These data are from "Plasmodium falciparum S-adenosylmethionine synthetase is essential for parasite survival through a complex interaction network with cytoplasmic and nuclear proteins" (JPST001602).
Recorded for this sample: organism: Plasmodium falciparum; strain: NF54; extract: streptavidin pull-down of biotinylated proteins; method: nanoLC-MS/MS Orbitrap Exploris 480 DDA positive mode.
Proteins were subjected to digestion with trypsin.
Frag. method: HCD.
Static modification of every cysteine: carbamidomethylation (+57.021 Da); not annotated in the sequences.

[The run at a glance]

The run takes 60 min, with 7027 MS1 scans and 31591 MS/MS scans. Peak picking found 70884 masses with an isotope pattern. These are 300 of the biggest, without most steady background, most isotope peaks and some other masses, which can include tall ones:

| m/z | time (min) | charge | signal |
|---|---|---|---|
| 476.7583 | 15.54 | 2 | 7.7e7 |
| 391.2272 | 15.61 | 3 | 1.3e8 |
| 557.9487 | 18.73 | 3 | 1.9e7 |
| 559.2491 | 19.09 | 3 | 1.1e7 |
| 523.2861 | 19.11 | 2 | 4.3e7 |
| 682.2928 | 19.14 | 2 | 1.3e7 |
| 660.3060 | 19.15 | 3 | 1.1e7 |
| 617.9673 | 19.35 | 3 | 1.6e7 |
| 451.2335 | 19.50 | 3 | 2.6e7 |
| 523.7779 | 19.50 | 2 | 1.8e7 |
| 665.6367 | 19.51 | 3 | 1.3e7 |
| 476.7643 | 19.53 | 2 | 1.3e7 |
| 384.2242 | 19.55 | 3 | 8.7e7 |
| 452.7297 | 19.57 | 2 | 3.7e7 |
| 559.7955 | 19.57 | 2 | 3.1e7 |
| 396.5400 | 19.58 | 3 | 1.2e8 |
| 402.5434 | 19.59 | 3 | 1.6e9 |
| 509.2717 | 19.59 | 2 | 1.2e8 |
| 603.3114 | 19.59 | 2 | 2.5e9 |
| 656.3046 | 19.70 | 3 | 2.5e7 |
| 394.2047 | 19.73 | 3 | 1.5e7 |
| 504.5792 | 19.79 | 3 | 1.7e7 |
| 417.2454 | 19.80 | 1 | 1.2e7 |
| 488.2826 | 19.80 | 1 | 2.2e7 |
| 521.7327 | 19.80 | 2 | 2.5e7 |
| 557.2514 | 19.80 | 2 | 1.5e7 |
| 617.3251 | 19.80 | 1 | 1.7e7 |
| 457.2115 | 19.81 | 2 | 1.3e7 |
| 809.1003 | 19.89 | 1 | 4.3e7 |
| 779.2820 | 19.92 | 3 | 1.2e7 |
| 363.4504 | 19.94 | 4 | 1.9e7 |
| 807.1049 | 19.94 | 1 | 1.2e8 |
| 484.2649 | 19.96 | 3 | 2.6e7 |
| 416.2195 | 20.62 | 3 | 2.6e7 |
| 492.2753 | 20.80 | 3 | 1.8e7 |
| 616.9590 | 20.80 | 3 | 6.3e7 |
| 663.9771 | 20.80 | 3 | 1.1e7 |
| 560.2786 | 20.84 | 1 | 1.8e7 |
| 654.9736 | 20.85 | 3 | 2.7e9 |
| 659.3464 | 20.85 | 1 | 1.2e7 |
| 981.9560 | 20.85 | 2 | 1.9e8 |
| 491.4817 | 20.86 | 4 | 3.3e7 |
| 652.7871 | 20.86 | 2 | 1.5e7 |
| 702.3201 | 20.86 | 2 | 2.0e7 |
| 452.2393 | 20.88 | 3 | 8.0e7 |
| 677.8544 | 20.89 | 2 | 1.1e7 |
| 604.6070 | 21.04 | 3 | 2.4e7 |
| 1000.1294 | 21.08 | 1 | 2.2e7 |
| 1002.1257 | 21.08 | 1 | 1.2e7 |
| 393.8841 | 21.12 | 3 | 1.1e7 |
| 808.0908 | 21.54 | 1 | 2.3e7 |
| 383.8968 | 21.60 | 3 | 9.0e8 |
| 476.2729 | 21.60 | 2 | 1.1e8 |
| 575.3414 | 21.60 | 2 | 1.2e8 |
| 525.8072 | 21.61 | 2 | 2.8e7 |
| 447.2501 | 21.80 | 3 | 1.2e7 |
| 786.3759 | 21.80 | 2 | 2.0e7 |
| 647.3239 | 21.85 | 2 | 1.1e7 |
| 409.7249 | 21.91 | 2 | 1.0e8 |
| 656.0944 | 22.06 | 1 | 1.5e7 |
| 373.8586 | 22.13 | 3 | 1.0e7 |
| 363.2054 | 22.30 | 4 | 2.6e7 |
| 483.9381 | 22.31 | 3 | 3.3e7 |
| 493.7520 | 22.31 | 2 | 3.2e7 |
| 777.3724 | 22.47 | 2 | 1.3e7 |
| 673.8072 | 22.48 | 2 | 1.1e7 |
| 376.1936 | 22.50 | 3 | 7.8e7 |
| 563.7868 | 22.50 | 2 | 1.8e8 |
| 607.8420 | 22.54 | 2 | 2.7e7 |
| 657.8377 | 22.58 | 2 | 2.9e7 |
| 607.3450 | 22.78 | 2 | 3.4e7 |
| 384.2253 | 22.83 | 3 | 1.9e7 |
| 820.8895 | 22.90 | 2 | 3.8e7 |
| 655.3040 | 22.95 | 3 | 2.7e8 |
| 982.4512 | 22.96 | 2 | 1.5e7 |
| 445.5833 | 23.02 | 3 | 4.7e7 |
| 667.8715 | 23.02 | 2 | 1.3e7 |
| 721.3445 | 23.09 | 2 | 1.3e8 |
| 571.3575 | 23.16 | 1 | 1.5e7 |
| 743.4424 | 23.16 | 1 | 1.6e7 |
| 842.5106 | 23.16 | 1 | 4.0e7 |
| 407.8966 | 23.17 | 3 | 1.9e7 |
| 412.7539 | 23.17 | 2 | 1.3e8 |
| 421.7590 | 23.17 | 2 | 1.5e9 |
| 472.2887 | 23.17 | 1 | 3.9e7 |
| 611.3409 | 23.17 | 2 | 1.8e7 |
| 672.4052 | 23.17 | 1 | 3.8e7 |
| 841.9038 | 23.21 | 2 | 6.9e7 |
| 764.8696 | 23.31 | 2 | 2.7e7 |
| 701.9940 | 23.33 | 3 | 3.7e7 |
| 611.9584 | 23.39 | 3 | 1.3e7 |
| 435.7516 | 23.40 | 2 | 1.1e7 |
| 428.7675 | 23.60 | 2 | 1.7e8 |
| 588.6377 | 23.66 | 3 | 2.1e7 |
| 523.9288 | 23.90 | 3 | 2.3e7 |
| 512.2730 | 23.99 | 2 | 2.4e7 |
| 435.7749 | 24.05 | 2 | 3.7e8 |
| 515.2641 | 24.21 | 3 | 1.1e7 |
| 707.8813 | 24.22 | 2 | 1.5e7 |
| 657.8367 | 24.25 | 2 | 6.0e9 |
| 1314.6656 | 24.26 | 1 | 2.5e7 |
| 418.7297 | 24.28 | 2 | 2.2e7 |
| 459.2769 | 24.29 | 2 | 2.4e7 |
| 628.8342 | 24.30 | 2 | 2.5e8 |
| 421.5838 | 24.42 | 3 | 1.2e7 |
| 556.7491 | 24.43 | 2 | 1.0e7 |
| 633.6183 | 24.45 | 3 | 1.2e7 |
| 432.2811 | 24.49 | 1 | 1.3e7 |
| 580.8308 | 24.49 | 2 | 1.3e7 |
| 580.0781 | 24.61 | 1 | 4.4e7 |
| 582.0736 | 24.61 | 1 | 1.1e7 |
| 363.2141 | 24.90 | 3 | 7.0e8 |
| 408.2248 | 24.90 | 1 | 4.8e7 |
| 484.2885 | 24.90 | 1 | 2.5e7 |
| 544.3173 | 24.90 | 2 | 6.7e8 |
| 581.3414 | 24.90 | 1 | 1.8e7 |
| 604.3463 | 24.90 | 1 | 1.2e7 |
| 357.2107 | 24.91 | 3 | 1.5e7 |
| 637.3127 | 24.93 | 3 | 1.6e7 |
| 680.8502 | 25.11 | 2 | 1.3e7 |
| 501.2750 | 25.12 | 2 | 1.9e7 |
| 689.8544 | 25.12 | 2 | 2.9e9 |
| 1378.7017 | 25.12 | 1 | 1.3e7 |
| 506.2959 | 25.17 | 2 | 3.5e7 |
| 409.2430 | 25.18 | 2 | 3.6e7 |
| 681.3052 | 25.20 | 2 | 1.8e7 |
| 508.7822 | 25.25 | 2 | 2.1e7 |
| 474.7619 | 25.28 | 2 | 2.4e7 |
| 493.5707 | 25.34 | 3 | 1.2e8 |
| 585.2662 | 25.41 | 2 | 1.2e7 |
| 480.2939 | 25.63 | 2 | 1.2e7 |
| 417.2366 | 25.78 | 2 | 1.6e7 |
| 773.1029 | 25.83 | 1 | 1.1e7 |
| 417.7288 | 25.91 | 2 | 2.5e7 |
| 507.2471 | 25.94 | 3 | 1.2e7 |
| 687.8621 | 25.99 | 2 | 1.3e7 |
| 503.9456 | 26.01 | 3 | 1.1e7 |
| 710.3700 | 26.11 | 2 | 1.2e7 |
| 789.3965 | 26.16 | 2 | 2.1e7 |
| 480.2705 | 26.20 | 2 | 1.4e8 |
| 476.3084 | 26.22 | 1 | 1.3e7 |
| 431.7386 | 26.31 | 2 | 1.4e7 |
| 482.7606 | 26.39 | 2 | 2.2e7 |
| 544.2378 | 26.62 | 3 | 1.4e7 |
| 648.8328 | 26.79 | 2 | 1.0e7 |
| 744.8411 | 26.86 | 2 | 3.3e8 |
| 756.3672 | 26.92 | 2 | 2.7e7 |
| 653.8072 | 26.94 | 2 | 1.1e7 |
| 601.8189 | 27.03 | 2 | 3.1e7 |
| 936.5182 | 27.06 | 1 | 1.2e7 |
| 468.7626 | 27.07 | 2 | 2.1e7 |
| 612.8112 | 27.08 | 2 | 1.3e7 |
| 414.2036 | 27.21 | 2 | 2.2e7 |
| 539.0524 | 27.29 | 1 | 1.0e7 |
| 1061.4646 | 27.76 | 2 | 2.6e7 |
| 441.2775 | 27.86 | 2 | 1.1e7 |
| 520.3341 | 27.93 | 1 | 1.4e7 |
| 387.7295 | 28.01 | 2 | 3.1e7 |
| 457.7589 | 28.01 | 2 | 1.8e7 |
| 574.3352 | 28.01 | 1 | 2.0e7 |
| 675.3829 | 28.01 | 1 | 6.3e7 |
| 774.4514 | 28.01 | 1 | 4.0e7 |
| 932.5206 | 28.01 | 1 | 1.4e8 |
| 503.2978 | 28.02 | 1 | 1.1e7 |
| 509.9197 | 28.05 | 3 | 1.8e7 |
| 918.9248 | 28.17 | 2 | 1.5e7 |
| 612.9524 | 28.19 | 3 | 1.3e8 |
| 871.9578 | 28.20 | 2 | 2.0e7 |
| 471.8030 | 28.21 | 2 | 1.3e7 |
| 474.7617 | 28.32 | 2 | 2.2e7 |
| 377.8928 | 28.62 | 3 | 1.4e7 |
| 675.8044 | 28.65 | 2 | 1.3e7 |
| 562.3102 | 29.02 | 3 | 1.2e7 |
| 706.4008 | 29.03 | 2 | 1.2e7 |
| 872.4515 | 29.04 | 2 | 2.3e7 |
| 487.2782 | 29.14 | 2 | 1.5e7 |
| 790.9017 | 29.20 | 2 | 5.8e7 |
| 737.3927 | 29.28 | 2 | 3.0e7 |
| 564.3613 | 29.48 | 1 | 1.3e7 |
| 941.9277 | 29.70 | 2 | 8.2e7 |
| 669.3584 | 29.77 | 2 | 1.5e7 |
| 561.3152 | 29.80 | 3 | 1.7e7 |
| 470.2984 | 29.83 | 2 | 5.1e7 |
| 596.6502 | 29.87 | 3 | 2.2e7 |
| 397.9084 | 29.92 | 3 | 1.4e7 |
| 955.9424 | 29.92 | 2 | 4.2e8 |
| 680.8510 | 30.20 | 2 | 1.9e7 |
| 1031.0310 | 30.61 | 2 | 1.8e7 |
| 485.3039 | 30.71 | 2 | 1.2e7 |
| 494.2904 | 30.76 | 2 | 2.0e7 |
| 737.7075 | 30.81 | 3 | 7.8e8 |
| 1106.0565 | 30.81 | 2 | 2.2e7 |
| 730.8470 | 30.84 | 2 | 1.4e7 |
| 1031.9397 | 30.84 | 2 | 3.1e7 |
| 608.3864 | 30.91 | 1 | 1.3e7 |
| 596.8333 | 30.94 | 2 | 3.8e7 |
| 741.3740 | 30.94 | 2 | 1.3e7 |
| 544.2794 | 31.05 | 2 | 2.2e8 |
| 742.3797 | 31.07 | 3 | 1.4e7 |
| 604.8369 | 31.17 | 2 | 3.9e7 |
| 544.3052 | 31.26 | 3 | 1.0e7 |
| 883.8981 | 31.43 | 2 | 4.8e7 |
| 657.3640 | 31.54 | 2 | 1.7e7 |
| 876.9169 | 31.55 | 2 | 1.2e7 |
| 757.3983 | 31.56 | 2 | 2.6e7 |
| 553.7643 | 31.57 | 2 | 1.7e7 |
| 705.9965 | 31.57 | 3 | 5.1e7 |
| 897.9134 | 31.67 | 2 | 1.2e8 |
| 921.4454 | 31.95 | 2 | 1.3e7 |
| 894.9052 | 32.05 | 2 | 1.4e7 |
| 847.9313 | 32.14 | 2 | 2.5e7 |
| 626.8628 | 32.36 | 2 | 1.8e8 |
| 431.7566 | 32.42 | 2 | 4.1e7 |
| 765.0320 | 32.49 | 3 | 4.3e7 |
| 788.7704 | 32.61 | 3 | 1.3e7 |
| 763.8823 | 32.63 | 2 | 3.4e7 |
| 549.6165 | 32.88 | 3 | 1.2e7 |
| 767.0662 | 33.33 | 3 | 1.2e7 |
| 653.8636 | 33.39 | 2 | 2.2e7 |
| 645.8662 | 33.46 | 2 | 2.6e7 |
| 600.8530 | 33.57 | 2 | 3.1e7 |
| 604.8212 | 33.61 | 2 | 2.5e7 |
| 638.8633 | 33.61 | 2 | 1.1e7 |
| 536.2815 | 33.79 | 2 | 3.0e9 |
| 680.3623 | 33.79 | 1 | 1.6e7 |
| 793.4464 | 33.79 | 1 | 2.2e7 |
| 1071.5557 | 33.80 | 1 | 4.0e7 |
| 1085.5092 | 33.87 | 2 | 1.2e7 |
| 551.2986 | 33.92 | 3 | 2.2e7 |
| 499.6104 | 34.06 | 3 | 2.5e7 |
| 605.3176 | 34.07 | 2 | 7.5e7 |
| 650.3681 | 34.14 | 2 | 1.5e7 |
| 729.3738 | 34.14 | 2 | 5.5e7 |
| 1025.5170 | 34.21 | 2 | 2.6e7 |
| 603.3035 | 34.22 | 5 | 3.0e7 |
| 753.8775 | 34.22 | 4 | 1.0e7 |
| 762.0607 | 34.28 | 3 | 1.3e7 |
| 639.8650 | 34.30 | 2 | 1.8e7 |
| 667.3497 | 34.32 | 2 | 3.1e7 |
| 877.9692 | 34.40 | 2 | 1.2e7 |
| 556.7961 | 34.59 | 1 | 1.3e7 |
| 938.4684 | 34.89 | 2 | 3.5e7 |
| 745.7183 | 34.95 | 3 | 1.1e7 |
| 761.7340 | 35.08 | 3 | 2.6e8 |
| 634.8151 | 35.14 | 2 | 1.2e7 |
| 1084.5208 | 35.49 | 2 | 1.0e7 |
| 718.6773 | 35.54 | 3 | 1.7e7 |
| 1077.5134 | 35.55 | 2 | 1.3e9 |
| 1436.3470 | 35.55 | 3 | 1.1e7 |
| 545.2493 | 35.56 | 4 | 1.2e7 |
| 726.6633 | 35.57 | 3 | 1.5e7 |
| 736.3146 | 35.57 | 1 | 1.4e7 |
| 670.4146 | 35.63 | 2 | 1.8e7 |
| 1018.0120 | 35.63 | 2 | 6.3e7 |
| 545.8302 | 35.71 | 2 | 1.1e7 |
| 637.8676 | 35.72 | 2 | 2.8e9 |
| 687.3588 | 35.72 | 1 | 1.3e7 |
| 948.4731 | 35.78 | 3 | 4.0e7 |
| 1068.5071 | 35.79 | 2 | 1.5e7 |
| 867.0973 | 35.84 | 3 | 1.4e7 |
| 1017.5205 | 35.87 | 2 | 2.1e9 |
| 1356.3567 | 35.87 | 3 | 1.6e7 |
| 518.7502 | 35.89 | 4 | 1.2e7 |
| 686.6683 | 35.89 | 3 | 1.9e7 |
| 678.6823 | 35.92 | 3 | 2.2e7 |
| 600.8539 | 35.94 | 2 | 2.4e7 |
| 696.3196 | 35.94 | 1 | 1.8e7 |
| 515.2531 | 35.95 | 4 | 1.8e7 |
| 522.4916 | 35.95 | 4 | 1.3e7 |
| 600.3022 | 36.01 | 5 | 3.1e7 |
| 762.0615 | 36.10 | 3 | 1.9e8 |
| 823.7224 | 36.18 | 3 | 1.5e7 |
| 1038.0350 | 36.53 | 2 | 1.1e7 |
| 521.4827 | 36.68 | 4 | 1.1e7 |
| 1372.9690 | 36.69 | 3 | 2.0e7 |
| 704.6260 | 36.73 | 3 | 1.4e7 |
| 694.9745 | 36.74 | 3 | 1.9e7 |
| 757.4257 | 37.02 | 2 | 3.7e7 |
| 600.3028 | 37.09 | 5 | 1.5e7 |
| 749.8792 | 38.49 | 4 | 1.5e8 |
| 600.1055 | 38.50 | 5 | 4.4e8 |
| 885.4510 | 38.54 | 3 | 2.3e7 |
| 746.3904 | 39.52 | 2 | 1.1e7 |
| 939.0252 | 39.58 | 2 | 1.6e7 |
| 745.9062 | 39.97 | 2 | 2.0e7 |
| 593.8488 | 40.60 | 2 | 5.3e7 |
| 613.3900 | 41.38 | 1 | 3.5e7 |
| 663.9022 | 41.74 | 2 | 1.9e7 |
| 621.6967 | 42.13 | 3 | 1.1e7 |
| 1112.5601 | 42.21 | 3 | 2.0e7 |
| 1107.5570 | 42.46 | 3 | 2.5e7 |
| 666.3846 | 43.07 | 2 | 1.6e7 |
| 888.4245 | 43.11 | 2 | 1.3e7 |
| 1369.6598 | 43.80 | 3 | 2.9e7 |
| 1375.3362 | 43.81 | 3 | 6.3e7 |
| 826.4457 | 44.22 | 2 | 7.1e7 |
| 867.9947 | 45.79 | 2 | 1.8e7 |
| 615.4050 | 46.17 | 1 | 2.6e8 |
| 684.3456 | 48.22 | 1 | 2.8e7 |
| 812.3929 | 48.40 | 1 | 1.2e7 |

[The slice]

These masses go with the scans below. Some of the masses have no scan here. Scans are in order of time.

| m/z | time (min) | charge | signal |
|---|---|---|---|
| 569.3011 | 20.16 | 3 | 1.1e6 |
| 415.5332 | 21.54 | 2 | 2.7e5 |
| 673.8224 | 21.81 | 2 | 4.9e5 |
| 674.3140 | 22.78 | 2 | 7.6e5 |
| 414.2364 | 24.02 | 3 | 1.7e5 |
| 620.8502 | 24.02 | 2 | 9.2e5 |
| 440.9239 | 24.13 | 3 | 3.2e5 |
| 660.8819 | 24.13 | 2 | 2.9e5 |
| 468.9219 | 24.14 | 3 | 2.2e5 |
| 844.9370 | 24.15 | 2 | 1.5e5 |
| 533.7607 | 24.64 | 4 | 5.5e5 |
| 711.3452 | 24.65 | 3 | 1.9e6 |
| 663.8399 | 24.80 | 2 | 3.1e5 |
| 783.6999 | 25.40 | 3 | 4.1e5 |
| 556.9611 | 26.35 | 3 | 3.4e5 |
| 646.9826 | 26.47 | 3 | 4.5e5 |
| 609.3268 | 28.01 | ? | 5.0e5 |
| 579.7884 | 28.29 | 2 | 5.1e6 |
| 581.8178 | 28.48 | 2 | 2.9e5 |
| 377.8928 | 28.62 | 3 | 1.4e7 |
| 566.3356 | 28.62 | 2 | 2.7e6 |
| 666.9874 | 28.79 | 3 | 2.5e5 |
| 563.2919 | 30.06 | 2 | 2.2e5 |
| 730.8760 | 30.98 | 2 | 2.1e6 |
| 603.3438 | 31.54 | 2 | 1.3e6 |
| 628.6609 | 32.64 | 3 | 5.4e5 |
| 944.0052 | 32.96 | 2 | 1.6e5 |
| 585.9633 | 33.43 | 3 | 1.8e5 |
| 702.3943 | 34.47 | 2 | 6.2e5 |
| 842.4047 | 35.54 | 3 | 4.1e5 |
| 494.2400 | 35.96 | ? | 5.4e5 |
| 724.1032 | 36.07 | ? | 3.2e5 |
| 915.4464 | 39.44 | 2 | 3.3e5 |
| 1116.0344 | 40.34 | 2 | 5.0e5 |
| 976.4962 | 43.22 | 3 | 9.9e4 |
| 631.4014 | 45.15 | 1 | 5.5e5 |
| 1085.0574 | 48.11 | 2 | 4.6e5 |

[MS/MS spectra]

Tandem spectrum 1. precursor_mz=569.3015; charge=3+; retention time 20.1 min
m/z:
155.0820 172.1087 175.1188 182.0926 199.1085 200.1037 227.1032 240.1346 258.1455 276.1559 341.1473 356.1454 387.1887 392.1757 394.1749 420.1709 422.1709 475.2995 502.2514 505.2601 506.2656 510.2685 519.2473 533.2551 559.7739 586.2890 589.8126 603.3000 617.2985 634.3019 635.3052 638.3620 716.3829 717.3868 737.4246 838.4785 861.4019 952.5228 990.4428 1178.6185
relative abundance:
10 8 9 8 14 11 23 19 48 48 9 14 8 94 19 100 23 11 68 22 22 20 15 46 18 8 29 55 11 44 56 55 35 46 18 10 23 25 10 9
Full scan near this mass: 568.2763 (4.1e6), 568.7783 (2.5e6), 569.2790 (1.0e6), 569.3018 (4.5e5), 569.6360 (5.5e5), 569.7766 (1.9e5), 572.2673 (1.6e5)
Peak annotations: 175.12 [y1] | 475.30 [y4] | 638.36 [y5] | 737.42 [y6] | 838.48 [y7] | 952.52 [y8] | 1178.62 [y10] | 589.81 [y10(2+)] | 200.10 [b2] | 182.09 [b2-H2O] | 510.27 [b5-H2O] | 172.11 [a2]
Potential peptides:
1) QAITNPENTVYATKR: 0.99

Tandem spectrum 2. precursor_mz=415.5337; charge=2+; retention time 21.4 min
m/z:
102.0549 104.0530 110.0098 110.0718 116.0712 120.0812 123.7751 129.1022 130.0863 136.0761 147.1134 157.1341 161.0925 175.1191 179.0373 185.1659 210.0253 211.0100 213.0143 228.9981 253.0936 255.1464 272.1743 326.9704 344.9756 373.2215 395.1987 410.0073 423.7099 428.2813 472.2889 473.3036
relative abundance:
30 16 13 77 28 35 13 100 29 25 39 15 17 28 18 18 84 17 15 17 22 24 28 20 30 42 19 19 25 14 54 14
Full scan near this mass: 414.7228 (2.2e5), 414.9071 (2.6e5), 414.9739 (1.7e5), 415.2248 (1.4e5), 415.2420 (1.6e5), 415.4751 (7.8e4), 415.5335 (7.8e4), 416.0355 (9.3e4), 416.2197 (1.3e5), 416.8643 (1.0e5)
Peak annotations: no ion series assigned
Potential peptides: no peptide assigned

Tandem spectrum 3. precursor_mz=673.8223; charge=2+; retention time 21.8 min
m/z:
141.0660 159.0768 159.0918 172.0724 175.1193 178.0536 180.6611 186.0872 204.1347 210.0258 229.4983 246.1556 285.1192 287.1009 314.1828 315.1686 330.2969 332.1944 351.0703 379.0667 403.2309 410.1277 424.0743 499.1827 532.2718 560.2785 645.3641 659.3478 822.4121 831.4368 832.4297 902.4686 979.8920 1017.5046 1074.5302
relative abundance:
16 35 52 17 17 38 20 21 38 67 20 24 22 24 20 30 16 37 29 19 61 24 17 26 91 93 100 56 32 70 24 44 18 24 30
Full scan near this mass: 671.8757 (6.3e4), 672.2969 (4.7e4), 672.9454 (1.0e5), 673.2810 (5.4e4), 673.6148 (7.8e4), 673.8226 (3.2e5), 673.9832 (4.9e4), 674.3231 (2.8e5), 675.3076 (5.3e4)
Peak annotations: 204.13 [y2] | 332.19 [y3] | 403.23 [y4] | 532.27 [y5] | 645.36 [y6] | 831.44 [y7] | 902.47 [y8] | 1017.50 [y9] | 1074.53 [y10] | 159.08 [b2] | 315.17 [y3-NH3] | 314.18 [y6-H2O(2+)] | 141.07 [b2-H2O] | 499.18 [b6-NH3] | 172.07 [int NG] | 186.09 [int QG] | 287.10 [int NGD] | 159.09 [immonium W]
Potential peptides:
1) ASNGDAWIEAQGK: 0.99

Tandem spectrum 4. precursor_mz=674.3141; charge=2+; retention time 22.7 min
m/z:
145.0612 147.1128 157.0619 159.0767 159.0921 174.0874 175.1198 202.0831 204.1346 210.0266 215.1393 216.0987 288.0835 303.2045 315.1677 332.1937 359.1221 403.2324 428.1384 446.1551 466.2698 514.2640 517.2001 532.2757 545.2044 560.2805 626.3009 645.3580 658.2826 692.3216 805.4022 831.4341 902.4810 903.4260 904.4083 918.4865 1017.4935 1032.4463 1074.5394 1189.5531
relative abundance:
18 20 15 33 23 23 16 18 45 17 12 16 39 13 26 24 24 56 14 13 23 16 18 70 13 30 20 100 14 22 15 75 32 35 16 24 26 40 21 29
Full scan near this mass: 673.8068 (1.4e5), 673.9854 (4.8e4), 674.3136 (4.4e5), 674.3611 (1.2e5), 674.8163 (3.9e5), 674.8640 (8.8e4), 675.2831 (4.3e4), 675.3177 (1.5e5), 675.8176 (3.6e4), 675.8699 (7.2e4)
Against scan 3, the neutral mass is about 0.98 Da heavier. Recurring here: that scan's y3, y4, y5, y6, y7, y8, y9 and y10.
Peak annotations: 147.11 [y1] | 204.13 [y2] | 332.19 [y3] | 403.23 [y4] | 532.28 [y5] | 645.36 [y6] | 831.43 [y7] | 902.48 [y8] | 1017.49 [y9] | 1074.54 [y10] | 1189.55 [y11] | 159.08 [b2] | 446.16 [b5] | 315.17 [y3-NH3] | 514.26 [y5-H2O] | 428.14 [b5-H2O] | 288.08 [int N(deam)GD] | 359.12 [int N(deam)GDA] | 159.09 [immonium W]
Potential peptides:
1) ASN(deam)GDAWIEAQGK: 0.99

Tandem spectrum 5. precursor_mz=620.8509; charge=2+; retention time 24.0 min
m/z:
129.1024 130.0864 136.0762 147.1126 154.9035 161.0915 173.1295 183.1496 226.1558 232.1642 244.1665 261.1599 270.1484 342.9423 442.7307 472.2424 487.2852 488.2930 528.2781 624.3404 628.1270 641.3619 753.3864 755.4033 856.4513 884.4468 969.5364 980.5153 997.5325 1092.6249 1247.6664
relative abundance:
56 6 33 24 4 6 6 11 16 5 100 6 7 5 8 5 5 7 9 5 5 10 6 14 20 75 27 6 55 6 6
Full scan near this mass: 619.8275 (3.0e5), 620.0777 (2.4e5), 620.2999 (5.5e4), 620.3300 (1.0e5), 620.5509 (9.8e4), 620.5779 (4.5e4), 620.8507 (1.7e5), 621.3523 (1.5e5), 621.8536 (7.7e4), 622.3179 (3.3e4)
Peak annotations: 147.11 [y1] | 244.17 [y2] | 528.28 [b4] | 641.36 [b5] | 755.40 [b6] | 884.45 [b7] | 442.73 [b7(2+)] | 997.53 [b8] | 129.10 [y1-H2O] | 130.09 [y1-NH3] | 226.16 [y2-H2O] | 624.34 [b5-NH3] | 856.45 [a7] | 969.54 [a8]
Potential peptides:
1) RELEINELPK: 0.99

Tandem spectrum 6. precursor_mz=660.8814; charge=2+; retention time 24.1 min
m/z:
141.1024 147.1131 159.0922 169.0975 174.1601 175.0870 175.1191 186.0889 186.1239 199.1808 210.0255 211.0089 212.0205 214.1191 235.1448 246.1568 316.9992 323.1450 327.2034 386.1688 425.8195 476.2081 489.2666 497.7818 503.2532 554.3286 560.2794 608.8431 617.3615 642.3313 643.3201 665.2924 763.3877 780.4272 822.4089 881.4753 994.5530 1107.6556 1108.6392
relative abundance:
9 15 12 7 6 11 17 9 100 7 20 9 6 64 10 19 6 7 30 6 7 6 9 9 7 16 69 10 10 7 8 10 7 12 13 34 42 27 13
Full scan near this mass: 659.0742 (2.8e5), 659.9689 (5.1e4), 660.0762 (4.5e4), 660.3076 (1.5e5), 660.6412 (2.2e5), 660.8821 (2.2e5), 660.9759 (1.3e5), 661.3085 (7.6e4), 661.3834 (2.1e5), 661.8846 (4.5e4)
Peak annotations: 147.11 [y1] | 489.27 [y4] | 617.36 [y5] | 780.43 [y6] | 881.48 [y7] | 994.55 [y8] | 497.78 [y8(2+)] | 1107.66 [y9] | 554.33 [y9(2+)] | 214.12 [b2] | 327.20 [b3] | 186.12 [a2]
Potential peptides:
1) NVILTYKDNLK: 0.99

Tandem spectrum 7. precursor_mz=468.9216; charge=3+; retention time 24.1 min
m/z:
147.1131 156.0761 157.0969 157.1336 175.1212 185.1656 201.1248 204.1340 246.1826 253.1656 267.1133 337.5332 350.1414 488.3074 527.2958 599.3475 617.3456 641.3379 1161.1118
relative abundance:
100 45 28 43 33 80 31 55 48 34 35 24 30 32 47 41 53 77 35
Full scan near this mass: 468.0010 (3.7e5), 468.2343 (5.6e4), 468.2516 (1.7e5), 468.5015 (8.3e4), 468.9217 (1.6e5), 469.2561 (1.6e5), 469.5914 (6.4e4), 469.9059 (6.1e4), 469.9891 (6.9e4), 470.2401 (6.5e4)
Peak annotations: 147.11 [y1] | 246.18 [y2] | 488.31 [y4] | 617.35 [y5] | 527.30 [b4] | 641.34 [b5] | 599.35 [y5-H2O] | 253.17 [b2-NH3]
Potential peptides:
1) IREQNFEEIVK: 0.99

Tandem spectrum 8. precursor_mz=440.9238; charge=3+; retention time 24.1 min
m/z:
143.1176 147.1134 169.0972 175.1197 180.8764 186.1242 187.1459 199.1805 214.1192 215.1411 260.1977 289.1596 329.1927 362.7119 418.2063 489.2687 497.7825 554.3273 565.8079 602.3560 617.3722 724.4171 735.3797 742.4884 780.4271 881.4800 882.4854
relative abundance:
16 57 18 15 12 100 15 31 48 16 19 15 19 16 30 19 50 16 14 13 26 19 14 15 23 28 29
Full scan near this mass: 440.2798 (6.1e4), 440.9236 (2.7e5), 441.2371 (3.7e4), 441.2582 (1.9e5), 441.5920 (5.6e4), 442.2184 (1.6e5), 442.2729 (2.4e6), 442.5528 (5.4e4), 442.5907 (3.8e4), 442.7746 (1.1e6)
The same neutral mass as scan 6, at another charge and at about the same time. Recurring here: scan 6's b2, y1, y4, y6, y7, y8(2+) and y9(2+).
Peak annotations: 147.11 [y1] | 260.20 [y2] | 489.27 [y4] | 780.43 [y6] | 881.48 [y7] | 497.78 [y8(2+)] | 554.33 [y9(2+)] | 214.12 [b2] | 186.12 [a2] | 187.15 [int LT-CO] | 215.14 [int LT] | 882.49 [y7+i]
Potential peptides:
1) NVILTYKDNLK: 0.99

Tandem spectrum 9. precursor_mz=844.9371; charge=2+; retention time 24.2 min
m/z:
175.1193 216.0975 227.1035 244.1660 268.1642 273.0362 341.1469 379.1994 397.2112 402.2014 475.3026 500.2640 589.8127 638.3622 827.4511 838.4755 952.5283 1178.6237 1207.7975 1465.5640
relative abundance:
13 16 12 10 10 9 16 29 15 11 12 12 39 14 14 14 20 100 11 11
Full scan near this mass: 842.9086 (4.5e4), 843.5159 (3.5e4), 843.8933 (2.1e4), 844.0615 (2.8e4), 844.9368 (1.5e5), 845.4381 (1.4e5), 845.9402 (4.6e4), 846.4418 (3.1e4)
Against scan 1, this peptide measures about 17.02 Da lighter. Recurring here: that scan's y1, y4, y5, y7, y8, y10 and y10(2+).
Peak annotations: 175.12 [y1] | 475.30 [y4] | 638.36 [y5] | 838.48 [y7] | 952.53 [y8] | 1178.62 [y10] | 589.81 [y10(2+)] | 397.21 [b4] | 379.20 [b4-H2O] | 268.16 [a3] | 216.10 [int TN] | 227.10 [int PE] | 341.15 [int NPE]
Potential peptides:
1) (pyro)-QAITNPENTVYATKR: 0.99

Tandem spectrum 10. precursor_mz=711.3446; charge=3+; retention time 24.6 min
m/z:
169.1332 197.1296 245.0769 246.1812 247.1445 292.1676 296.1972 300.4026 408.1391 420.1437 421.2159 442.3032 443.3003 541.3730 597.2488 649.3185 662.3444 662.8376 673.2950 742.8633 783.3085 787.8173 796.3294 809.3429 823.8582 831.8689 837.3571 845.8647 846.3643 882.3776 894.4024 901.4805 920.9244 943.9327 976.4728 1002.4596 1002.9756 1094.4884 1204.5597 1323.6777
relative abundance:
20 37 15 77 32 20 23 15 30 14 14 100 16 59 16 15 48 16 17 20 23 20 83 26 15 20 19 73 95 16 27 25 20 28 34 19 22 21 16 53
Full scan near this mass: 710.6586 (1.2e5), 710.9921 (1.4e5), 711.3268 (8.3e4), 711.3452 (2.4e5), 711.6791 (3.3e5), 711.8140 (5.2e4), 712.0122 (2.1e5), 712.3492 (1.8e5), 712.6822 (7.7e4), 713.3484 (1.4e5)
Peak annotations: 246.18 [y2] | 442.30 [y4] | 541.37 [y5] | 901.48 [y8] | 1323.68 [y12] | 662.34 [y12(2+)] | 920.92 [y16(2+)] | 1002.46 [y17(2+)] | 292.17 [b2] | 421.22 [b3] | 649.32 [b5] | 809.34 [b6] | 1094.49 [b9] | 673.30 [b11(2+)] | 796.33 [b13(2+)] | 845.86 [b14(2+)] | 894.40 [b15(2+)] | 943.93 [b16(2+)] | 787.82 [b13-NH3(2+)] | 837.36 [b14-NH3(2+)] | 169.13 [int VP-CO] | 197.13 [int VP] | 245.08 [int ED] | 296.20 [int VPV] | 408.14 [int YED] | 846.36 [b14(2+)+i]
Potential peptides:
1) KYEDICPTSHNMDVPVVK: 0.99

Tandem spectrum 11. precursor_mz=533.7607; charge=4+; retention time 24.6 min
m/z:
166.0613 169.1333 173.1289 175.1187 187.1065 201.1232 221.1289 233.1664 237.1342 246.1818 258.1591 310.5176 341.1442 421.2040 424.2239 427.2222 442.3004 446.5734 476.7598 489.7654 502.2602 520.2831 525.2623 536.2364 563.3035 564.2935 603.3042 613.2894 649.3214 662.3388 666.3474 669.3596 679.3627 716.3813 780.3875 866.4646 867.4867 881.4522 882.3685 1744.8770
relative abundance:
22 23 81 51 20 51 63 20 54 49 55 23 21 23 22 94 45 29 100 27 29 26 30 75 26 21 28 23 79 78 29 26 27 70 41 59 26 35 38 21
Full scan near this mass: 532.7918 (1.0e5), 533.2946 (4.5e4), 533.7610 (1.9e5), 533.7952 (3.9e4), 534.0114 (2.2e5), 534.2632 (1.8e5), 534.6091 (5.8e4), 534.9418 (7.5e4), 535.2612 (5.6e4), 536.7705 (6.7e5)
Same neutral mass as scan 10, at another charge and at about the same time. Recurring here: scan 10's b5, y2, y4 and y12(2+).
Peak annotations: 246.18 [y2] | 173.13 [y3(2+)] | 442.30 [y4] | 662.34 [y12(2+)] | 536.24 [b4] | 649.32 [b5]
Potential peptides:
1) KYEDICPTSHNMDVPVVK: 0.90

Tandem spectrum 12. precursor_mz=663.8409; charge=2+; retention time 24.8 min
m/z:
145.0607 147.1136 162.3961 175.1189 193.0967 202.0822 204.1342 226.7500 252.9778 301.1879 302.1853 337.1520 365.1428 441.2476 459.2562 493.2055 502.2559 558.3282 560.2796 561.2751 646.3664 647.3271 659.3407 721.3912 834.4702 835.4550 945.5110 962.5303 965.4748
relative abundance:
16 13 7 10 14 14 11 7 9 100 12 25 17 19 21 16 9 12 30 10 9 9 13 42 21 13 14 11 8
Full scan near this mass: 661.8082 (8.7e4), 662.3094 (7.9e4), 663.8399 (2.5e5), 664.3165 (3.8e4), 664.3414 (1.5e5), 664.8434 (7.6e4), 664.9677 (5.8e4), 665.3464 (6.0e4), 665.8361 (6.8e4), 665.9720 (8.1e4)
Peak annotations: 147.11 [y1] | 204.13 [y2] | 301.19 [y3] | 459.26 [y5] | 558.33 [y6] | 721.39 [y7] | 834.47 [y8] | 962.53 [y9] | 145.06 [b2] | 202.08 [b3] | 365.14 [b4] | 493.21 [b5] | 441.25 [y5-H2O] | 945.51 [y9-NH3] | 337.15 [a4]
Potential peptides:
1) SGGYQIYVGTPGK: 0.99

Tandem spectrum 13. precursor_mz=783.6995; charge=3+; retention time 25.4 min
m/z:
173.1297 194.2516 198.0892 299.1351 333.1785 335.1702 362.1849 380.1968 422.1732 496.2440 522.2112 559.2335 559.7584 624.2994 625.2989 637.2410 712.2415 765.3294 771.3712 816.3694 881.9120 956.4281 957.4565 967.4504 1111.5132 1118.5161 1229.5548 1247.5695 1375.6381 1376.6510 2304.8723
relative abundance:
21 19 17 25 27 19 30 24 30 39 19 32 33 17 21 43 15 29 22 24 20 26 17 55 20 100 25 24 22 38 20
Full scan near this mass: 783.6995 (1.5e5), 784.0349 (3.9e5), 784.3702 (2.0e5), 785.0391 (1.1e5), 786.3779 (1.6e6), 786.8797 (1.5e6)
Peak annotations: 333.18 [y3] | 496.24 [y4] | 624.30 [y5] | 771.37 [y6] | 1118.52 [y9] | 559.76 [y9(2+)] | 1247.57 [y10] | 1375.64 [y11] | 881.91 [y14(2+)] | 967.45 [y16(2+)] | 1229.55 [y10-H2O] | 198.09 [b2-H2O] | 299.14 [b3-H2O] | 956.43 [b9-H2O]
Potential peptides:
1) QSTVGNCNIKEPSYFQYADK: 0.90

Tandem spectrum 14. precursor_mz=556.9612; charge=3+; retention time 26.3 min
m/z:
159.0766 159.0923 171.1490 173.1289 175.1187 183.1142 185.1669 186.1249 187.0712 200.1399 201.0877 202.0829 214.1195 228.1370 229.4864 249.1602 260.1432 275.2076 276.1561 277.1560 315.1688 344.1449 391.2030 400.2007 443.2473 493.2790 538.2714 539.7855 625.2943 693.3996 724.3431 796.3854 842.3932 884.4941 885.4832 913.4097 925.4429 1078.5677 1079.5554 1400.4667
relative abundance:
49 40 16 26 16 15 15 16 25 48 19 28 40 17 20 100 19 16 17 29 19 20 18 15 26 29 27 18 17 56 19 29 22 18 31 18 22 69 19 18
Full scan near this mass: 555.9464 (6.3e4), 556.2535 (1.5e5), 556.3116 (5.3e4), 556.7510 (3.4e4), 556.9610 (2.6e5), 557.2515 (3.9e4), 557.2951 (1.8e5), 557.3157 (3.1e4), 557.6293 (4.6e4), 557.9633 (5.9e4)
Peak annotations: 275.21 [y2] | 493.28 [y4] | 693.40 [y6] | 1078.57 [y10] | 539.79 [y10(2+)] | 277.16 [b2] | 391.20 [b3] | 249.16 [a2] | 315.17 [int LNS]
Potential peptides:
1) YLNSIGDNVSISMKK: 0.90

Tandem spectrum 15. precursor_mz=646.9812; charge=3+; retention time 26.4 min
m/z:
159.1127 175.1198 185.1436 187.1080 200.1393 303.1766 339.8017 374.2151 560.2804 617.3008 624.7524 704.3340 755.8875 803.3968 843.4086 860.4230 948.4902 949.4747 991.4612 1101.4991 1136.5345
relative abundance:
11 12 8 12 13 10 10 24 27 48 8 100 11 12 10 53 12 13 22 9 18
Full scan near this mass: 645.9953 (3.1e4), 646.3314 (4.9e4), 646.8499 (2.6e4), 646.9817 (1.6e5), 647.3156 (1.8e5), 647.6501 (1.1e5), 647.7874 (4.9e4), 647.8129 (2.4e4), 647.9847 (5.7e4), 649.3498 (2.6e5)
Peak annotations: 175.12 [y1] | 303.18 [y3] | 374.22 [y4] | 560.28 [y6] | 617.30 [y7] | 704.33 [y8] | 803.40 [y9] | 860.42 [y10] | 991.46 [y11] | 1136.53 [b10] | 843.41 [y10-NH3] | 159.11 [int VS-CO] | 187.11 [int VS]
Potential peptides:
1) EKDVEYLAMGVSGGEAGAR: 0.99

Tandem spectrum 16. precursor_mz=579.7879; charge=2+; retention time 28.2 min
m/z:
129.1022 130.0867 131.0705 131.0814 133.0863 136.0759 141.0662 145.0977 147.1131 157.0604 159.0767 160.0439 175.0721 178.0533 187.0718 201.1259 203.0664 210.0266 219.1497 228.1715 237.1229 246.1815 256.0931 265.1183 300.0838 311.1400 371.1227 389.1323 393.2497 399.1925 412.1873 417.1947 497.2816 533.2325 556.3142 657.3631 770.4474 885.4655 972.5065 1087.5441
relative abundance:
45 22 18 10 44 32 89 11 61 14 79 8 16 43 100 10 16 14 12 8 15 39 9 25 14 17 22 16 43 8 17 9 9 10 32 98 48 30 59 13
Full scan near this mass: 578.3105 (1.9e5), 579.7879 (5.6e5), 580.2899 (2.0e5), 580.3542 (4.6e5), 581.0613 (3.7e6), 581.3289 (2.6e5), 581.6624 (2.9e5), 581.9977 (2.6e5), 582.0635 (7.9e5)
Peak annotations: 147.11 [y1] | 246.18 [y2] | 393.25 [y3] | 556.31 [y4] | 657.36 [y5] | 770.45 [y6] | 885.47 [y7] | 972.51 [y8] | 187.07 [b2] | 389.13 [b4] | 129.10 [y1-H2O] | 130.09 [y1-NH3] | 228.17 [y2-H2O] | 256.09 [b3-H2O] | 371.12 [b4-H2O] | 159.08 [a2] | 175.07 [int DS-CO] | 203.07 [int DS] | 237.12 [int TY-CO] | 265.12 [int TY] | 311.14 [int YF] | 412.19 [int TYF] | 136.08 [immonium Y]
Potential peptides:
1) ADSDITYFVK: 0.99

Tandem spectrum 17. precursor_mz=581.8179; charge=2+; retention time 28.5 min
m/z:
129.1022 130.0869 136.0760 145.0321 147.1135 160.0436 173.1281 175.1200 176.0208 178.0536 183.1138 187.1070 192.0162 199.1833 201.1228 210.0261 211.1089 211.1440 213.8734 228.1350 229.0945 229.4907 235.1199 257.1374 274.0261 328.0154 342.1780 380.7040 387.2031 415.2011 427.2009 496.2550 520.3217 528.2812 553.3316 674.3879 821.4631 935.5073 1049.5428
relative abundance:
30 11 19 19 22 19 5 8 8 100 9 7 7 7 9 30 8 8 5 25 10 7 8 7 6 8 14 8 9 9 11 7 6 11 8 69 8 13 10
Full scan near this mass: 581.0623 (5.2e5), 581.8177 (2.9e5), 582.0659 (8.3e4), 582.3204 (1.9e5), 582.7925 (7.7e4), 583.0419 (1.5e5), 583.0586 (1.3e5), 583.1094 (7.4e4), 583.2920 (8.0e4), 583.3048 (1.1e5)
Peak annotations: 147.11 [y1] | 520.32 [y4] | 674.39 [y6] | 821.46 [y7] | 935.51 [y8] | 1049.54 [y9] | 228.14 [b2] | 342.18 [b3] | 129.10 [y1-H2O] | 130.09 [y1-NH3] | 211.11 [b2-NH3] | 415.20 [int PGPY] | 528.28 [int PGPYI] | 136.08 [immonium Y]
Potential peptides:
1) LNNFPGPYIK: 0.99

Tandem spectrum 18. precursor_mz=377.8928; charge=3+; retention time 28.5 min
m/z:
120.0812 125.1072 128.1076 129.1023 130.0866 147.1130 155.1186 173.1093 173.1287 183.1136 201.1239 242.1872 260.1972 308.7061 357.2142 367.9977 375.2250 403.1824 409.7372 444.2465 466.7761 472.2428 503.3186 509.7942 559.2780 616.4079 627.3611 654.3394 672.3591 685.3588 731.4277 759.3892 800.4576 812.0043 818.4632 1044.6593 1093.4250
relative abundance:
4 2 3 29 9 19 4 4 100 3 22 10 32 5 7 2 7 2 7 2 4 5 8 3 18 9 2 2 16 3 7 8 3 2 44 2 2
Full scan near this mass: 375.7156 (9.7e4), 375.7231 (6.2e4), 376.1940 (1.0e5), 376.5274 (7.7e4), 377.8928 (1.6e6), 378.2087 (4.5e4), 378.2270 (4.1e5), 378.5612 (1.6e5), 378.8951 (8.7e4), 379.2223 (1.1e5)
Peak annotations: 147.11 [y1] | 260.20 [y2] | 375.23 [y3] | 503.32 [y4] | 616.41 [y5] | 308.71 [y5(2+)] | 731.43 [y6] | 818.46 [y7] | 409.74 [y7(2+)] | 509.79 [y9(2+)] | 201.12 [b2] | 129.10 [y1-H2O] | 130.09 [y1-NH3] | 242.19 [y2-H2O] | 357.21 [y3-H2O] | 800.46 [y7-H2O] | 183.11 [b2-H2O] | 173.13 [a2] | 403.18 [int SISD] | 444.25 [int SDLK] | 472.24 [int DLKD]
Potential peptides:
1) LSISDLKDIK: 0.99

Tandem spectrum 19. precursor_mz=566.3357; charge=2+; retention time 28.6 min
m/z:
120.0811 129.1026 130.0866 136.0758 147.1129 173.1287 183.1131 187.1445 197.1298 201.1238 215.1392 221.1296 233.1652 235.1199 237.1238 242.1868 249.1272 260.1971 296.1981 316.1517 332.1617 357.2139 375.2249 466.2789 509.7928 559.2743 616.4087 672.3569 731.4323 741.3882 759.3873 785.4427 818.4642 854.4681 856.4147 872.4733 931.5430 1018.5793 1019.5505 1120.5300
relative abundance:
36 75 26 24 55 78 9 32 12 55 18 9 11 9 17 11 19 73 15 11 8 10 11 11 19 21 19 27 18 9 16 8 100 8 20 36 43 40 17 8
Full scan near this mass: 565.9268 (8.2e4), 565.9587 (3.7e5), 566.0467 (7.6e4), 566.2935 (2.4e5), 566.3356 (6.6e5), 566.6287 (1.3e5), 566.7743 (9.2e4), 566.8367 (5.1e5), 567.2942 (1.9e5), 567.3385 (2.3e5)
The same neutral mass as scan 18, in a different charge state and at about the same time. Recurring here: that scan's b2, y1, y2, y3, y5, y6, y7 and y9(2+).
Peak annotations: 147.11 [y1] | 260.20 [y2] | 375.22 [y3] | 616.41 [y5] | 731.43 [y6] | 818.46 [y7] | 931.54 [y8] | 466.28 [y8(2+)] | 1018.58 [y9] | 509.79 [y9(2+)] | 201.12 [b2] | 872.47 [b8] | 129.10 [y1-H2O] | 130.09 [y1-NH3] | 242.19 [y2-H2O] | 357.21 [y3-H2O] | 183.11 [b2-H2O] | 296.20 [b3-H2O] | 854.47 [b8-H2O] | 173.13 [a2] | 316.15 [int ISD]
Potential peptides:
1) LSISDLKDIK: 0.99

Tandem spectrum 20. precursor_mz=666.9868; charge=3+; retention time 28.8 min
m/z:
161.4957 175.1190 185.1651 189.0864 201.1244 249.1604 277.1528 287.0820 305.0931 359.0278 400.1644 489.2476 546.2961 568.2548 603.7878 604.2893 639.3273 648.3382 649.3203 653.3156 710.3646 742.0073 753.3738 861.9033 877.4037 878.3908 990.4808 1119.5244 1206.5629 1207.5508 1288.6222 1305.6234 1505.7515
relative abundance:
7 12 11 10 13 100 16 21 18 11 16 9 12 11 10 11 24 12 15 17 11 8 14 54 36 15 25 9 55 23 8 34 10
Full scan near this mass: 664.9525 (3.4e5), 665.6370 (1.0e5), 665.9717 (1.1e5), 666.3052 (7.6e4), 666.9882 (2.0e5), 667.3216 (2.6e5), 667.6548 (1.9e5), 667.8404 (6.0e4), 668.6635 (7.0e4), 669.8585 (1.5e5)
Peak annotations: 175.12 [y1] | 546.30 [y4] | 877.40 [y7] | 990.48 [y8] | 1119.52 [y9] | 1206.56 [y10] | 603.79 [y10(2+)] | 1305.62 [y11] | 653.32 [y11(2+)] | 1505.75 [y13] | 753.37 [y13(2+)] | 861.90 [y15(2+)] | 277.15 [b2] | 1288.62 [y11-NH3] | 249.16 [a2] | 201.12 [int SI] | 287.08 [int GCS-H2O] | 305.09 [int GCS] | 604.29 [y10(2+)+i]
Potential peptides:
1) YIGCSIVSEISEDKNER: 0.99

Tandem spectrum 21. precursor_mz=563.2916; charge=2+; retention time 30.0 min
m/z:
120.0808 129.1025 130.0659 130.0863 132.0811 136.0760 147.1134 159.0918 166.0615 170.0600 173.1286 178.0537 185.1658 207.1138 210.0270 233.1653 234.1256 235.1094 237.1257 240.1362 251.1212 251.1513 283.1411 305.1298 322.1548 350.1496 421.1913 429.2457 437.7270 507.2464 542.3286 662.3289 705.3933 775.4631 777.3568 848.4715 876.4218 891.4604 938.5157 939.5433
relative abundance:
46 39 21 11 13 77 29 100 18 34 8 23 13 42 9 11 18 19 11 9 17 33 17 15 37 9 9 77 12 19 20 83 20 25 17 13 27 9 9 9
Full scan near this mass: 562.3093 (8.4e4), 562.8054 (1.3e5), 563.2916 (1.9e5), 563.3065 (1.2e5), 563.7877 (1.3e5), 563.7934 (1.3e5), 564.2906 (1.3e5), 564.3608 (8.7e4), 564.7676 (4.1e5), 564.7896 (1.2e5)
Peak annotations: 147.11 [y1] | 429.25 [y4] | 542.33 [y5] | 705.39 [y6] | 891.46 [y7] | 235.11 [b2] | 421.19 [b3] | 129.10 [y1-H2O] | 130.09 [y1-NH3] | 437.73 [y7-NH3(2+)] | 207.11 [a2] | 283.14 [int PNA] | 322.15 [int WY-CO] | 350.15 [int WY] | 136.08 [immonium Y] | 159.09 [immonium W]
Potential peptides:
1) YAWYIPNAK: 0.99

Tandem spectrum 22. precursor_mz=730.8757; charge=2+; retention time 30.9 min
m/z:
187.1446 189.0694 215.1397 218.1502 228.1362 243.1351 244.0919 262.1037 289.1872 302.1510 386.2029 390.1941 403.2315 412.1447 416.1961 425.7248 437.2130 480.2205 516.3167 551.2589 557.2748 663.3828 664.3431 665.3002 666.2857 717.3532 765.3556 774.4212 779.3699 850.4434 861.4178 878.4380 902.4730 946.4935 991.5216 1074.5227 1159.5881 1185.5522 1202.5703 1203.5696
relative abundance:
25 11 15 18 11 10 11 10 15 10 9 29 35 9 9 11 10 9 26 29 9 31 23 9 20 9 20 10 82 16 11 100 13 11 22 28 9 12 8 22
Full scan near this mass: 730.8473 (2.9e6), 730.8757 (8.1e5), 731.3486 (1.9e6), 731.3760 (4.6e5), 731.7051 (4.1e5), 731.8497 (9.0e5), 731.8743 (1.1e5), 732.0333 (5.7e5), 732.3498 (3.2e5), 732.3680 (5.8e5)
Peak annotations: 262.10 [y2] | 390.19 [y3] | 946.49 [y8] | 1159.59 [y10] | 189.07 [b2] | 302.15 [b3] | 416.20 [b4] | 664.34 [b12(2+)] | 244.09 [y2-H2O]
Potential peptides:
1) MGINVNTLDLKQD: 0.99

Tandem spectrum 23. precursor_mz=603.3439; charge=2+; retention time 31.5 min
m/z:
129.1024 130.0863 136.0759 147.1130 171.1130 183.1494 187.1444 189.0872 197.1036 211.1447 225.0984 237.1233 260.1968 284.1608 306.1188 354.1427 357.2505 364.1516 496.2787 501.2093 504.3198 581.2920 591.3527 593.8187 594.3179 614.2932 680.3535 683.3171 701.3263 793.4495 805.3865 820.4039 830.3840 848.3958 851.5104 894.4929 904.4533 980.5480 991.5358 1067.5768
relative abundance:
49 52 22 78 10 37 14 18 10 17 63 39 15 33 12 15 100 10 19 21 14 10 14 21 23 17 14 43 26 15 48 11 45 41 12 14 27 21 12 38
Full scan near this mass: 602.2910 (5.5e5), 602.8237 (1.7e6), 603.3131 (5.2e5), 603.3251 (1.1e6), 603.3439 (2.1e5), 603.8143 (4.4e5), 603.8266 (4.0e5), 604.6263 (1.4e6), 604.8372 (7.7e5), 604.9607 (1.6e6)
Peak annotations: 147.11 [y1] | 581.29 [y5] | 680.35 [y6] | 793.45 [y7] | 894.49 [y8] | 991.54 [y9] | 496.28 [y9(2+)] | 129.10 [y1-H2O] | 130.09 [y1-NH3] | 187.14 [a2]
Potential peptides:
1) LTPTLVGFTEK: 0.99
Probably mixed in: HSEFISFPIK [z=2] - 225.10 [b2] | 260.20 [y2] | 354.14 [b3] | 357.25 [y3] | 501.21 [b4] | 504.32 [y4] | 591.35 [y5] | 614.29 [b5] | 701.33 [b6] | 848.40 [b7] | 980.55 [y8] | 1067.58 [y9]

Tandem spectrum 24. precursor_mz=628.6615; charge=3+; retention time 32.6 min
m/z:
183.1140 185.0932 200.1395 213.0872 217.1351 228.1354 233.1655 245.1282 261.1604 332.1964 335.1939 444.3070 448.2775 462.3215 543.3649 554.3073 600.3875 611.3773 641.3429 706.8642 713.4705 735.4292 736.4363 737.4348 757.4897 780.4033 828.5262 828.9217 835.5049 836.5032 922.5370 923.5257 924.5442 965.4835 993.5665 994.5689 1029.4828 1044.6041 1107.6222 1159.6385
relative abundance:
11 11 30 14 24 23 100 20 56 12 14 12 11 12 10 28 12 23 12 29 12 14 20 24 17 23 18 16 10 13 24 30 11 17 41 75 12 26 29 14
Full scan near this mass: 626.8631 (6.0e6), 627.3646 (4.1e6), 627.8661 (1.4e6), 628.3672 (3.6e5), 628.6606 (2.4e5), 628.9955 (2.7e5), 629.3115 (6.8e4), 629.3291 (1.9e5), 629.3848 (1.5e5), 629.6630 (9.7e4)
Peak annotations: 600.39 [y5] | 713.47 [y6] | 1107.62 [y9] | 554.31 [y9(2+)] | 641.34 [y11(2+)] | 706.86 [y12(2+)] | 780.40 [y13(2+)] | 828.92 [y14(2+)] | 228.14 [b2] | 200.14 [a2]
Potential peptides:
1) INPFMSSPCHIQIIAR: 0.90

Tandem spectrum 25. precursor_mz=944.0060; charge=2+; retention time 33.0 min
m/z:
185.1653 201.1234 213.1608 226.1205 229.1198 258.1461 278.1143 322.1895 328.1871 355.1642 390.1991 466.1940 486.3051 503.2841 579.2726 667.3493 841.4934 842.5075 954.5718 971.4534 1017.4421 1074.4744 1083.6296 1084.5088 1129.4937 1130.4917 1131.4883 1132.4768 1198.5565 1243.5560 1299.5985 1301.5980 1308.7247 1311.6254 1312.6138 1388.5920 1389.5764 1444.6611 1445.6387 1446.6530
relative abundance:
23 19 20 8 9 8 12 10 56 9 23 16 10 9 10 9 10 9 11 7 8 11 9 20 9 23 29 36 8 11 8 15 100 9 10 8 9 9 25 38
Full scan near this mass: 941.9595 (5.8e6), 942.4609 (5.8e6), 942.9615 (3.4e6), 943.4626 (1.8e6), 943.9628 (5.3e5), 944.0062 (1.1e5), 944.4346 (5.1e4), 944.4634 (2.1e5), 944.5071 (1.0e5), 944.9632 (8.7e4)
Peak annotations: 486.31 [y4] | 841.49 [y7] | 954.57 [y8] | 1083.63 [y9] | 1308.72 [y11] | 466.19 [b4] | 579.27 [b5] | 355.16 [int PQE]
Potential peptides:
1) STYNLPQEIINQPITR: 0.90

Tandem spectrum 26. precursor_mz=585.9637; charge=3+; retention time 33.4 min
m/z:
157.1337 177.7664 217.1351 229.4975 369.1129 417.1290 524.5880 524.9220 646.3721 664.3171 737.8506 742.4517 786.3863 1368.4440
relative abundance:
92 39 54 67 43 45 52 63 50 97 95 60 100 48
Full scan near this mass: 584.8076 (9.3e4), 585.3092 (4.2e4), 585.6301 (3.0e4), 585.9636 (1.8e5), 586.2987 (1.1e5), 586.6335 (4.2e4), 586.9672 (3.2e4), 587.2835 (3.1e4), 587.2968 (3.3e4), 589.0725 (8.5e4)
Peak annotations: 664.32 [y10(2+)] | 737.85 [y11(2+)] | 786.39 [y12(2+)] | 524.59 [y12(3+)] | 157.13 [a2] | 524.92 [y12(3+)+i]
Potential peptides:
1) IAPFNFFREETQEK: 0.60

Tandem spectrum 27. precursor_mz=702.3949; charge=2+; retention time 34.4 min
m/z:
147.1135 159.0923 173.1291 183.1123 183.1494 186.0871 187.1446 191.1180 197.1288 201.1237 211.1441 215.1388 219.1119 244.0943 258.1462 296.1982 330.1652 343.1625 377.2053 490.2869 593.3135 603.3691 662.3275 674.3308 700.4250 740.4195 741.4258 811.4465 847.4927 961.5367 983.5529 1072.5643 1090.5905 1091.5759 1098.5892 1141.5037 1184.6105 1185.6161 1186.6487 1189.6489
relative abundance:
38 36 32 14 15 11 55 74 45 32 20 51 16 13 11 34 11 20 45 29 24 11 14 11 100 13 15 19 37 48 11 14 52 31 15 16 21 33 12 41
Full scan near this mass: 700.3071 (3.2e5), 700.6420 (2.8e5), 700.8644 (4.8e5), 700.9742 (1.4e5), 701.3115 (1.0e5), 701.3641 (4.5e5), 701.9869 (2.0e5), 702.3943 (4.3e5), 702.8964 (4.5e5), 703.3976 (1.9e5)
Peak annotations: 147.11 [y1] | 377.21 [y3] | 490.29 [y4] | 603.37 [y5] | 700.43 [y6] | 847.49 [y7] | 961.54 [y8] | 1090.59 [y9] | 1189.65 [y10] | 215.14 [b2] | 258.15 [y2-H2O] | 1072.56 [y9-H2O] | 197.13 [b2-H2O] | 296.20 [b3-H2O] | 187.14 [a2] | 173.13 [int TV-CO] | 183.11 [int TV-H2O] | 183.15 [int PI-CO] | 201.12 [int TV] | 211.14 [int PI] | 244.09 [int EN] | 330.17 [int TVE] | 343.16 [int VEN]
Potential peptides:
1) LTVENFPIITEK: 0.99

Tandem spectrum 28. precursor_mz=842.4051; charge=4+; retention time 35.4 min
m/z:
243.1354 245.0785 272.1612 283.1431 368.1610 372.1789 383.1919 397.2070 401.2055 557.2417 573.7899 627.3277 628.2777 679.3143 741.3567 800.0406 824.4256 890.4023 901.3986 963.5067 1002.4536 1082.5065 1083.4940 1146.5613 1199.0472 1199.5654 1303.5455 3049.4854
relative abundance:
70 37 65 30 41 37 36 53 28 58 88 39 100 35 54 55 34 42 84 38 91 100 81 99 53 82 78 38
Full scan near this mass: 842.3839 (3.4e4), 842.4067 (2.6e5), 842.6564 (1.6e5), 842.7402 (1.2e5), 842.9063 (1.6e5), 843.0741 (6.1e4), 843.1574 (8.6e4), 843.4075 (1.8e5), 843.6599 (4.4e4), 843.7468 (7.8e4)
Peak annotations: 627.33 [y5] | 1146.56 [y10] | 573.79 [y10(2+)] | 1199.05 [y21(2+)] | 272.16 [b3] | 401.21 [b4] | 383.19 [b4-H2O] | 372.18 [int LEE]
Potential peptides:
1) SALEELNNVFTNKEAQEESSPIGDHGTFFR: 0.60
Probably mixed in: LKLVTDYEFLGDETCIACSYK [z=3] - 397.21 [y3] | 557.24 [y4] | 628.28 [y5] | 741.36 [y6] | 901.40 [y7]

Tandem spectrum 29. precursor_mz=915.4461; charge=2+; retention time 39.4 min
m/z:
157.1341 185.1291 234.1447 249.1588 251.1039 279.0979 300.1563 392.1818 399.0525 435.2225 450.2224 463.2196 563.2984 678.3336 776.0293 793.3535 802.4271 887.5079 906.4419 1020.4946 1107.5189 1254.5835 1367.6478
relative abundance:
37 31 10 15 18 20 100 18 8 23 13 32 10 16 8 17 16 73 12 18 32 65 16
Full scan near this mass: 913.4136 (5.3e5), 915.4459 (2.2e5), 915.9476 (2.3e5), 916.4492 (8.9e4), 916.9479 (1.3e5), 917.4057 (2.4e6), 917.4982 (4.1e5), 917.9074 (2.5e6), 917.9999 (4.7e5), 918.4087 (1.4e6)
Peak annotations: 234.14 [y2] | 450.22 [y4] | 563.30 [y5] | 678.33 [y6] | 793.35 [y7] | 906.44 [y8] | 1020.49 [y9] | 1107.52 [y10] | 1254.58 [y11] | 1367.65 [y12] | 185.13 [b2] | 300.16 [b3] | 463.22 [b4] | 157.13 [a2] | 435.22 [a4] | 251.10 [int DY-CO] | 279.10 [int DY] | 392.18 [int IDY]
Potential peptides:
1) AIDYIFSNLDDLTDSK: 0.99

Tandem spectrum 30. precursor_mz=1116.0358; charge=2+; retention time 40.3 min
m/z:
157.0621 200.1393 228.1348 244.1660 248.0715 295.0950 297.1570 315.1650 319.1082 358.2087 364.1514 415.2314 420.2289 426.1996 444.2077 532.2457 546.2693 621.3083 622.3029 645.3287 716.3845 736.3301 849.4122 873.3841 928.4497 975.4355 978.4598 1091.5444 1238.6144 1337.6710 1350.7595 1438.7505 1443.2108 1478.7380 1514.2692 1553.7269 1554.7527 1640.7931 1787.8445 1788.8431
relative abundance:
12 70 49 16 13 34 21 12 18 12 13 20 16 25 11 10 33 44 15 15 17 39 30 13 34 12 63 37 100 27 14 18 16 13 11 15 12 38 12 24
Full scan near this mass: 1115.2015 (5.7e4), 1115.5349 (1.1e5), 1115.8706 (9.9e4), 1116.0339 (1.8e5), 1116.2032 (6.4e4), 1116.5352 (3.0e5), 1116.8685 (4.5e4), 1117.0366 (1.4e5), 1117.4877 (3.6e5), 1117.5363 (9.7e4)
Peak annotations: 420.23 [y3] | 621.31 [y5] | 736.33 [y6] | 849.41 [y7] | 978.46 [y8] | 1091.54 [y9] | 546.27 [y9(2+)] | 1238.61 [y10] | 1337.67 [y11] | 1438.75 [y12] | 1553.73 [y13] | 1640.79 [y14] | 1787.84 [y15] | 228.13 [b2] | 315.17 [b3] | 444.21 [b4] | 297.16 [b3-H2O] | 426.20 [b4-H2O] | 975.44 [b9-H2O] | 200.14 [a2] | 364.15 [int SEF] | 1788.84 [y15+i]
Potential peptides:
1) NLSEFSDTVFIEIDSNCIK: 0.99

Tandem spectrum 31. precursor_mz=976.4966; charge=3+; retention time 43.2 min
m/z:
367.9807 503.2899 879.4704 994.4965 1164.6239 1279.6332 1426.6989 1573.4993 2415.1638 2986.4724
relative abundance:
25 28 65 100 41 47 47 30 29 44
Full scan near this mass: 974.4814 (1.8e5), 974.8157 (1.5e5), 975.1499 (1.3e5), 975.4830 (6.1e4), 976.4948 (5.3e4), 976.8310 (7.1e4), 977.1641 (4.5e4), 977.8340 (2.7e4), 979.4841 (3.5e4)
Peak annotations: 503.29 [y4] | 879.47 [y7] | 994.50 [y8] | 1279.63 [y11] | 1426.70 [y12]
Potential peptides:
1) VLSSSAQATIEVDSLFDGIDYNVNITR: 0.60

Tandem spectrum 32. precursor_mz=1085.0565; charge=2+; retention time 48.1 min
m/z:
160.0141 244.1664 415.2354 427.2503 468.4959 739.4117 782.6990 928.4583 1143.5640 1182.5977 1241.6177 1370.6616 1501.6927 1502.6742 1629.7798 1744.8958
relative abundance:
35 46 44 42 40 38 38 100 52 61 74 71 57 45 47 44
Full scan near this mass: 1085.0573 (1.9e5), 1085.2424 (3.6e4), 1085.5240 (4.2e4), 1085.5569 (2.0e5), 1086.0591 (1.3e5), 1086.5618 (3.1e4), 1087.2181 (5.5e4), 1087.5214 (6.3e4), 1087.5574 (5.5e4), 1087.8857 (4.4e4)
Peak annotations: 1241.62 [y10] | 1370.66 [y11] | 1501.69 [y12] | 1629.78 [y13] | 427.25 [b4]
Potential peptides:
1) ALLELQMEVEDIYQTFAR: 0.90

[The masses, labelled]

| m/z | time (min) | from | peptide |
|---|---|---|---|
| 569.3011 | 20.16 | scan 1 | QAITNPENTVYATKR |
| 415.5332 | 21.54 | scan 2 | unknown |
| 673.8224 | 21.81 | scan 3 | ASNGDAWIEAQGK |
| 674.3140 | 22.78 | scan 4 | ASN(deam)GDAWIEAQGK |
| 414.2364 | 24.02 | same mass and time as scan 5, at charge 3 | RELEINELPK |
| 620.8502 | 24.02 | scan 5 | RELEINELPK |
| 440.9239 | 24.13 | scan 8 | NVILTYKDNLK |
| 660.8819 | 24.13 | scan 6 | NVILTYKDNLK |
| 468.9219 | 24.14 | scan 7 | IREQNFEEIVK |
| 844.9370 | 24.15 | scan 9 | (pyro)-QAITNPENTVYATKR |
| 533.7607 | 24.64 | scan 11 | KYEDICPTSHNMDVPVVK |
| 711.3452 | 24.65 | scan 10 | KYEDICPTSHNMDVPVVK |
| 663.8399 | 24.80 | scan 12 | SGGYQIYVGTPGK |
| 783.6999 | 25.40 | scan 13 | QSTVGNCNIKEPSYFQYADK |
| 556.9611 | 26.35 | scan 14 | YLNSIGDNVSISMKK |
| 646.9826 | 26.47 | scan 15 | EKDVEYLAMGVSGGEAGAR |
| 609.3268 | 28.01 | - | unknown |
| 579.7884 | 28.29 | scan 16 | ADSDITYFVK |
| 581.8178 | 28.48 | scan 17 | LNNFPGPYIK |
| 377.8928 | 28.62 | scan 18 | LSISDLKDIK |
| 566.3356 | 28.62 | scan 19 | LSISDLKDIK |
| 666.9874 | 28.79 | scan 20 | YIGCSIVSEISEDKNER |
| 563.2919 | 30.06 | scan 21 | YAWYIPNAK |
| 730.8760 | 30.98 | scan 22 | MGINVNTLDLKQD |
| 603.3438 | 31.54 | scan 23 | LTPTLVGFTEK |
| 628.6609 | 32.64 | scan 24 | INPFMSSPCHIQIIAR |
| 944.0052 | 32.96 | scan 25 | STYNLPQEIINQPITR |
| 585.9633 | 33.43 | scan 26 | IAPFNFFREETQEK (uncertain) |
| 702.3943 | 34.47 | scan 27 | LTVENFPIITEK |
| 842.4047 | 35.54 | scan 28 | SALEELNNVFTNKEAQEESSPIGDHGTFFR (uncertain) |
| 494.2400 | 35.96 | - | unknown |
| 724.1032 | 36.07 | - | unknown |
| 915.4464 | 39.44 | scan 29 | AIDYIFSNLDDLTDSK |
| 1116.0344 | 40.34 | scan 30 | NLSEFSDTVFIEIDSNCIK |
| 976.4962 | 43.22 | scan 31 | VLSSSAQATIEVDSLFDGIDYNVNITR (uncertain) |
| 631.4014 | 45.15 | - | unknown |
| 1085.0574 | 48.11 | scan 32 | ALLELQMEVEDIYQTFAR |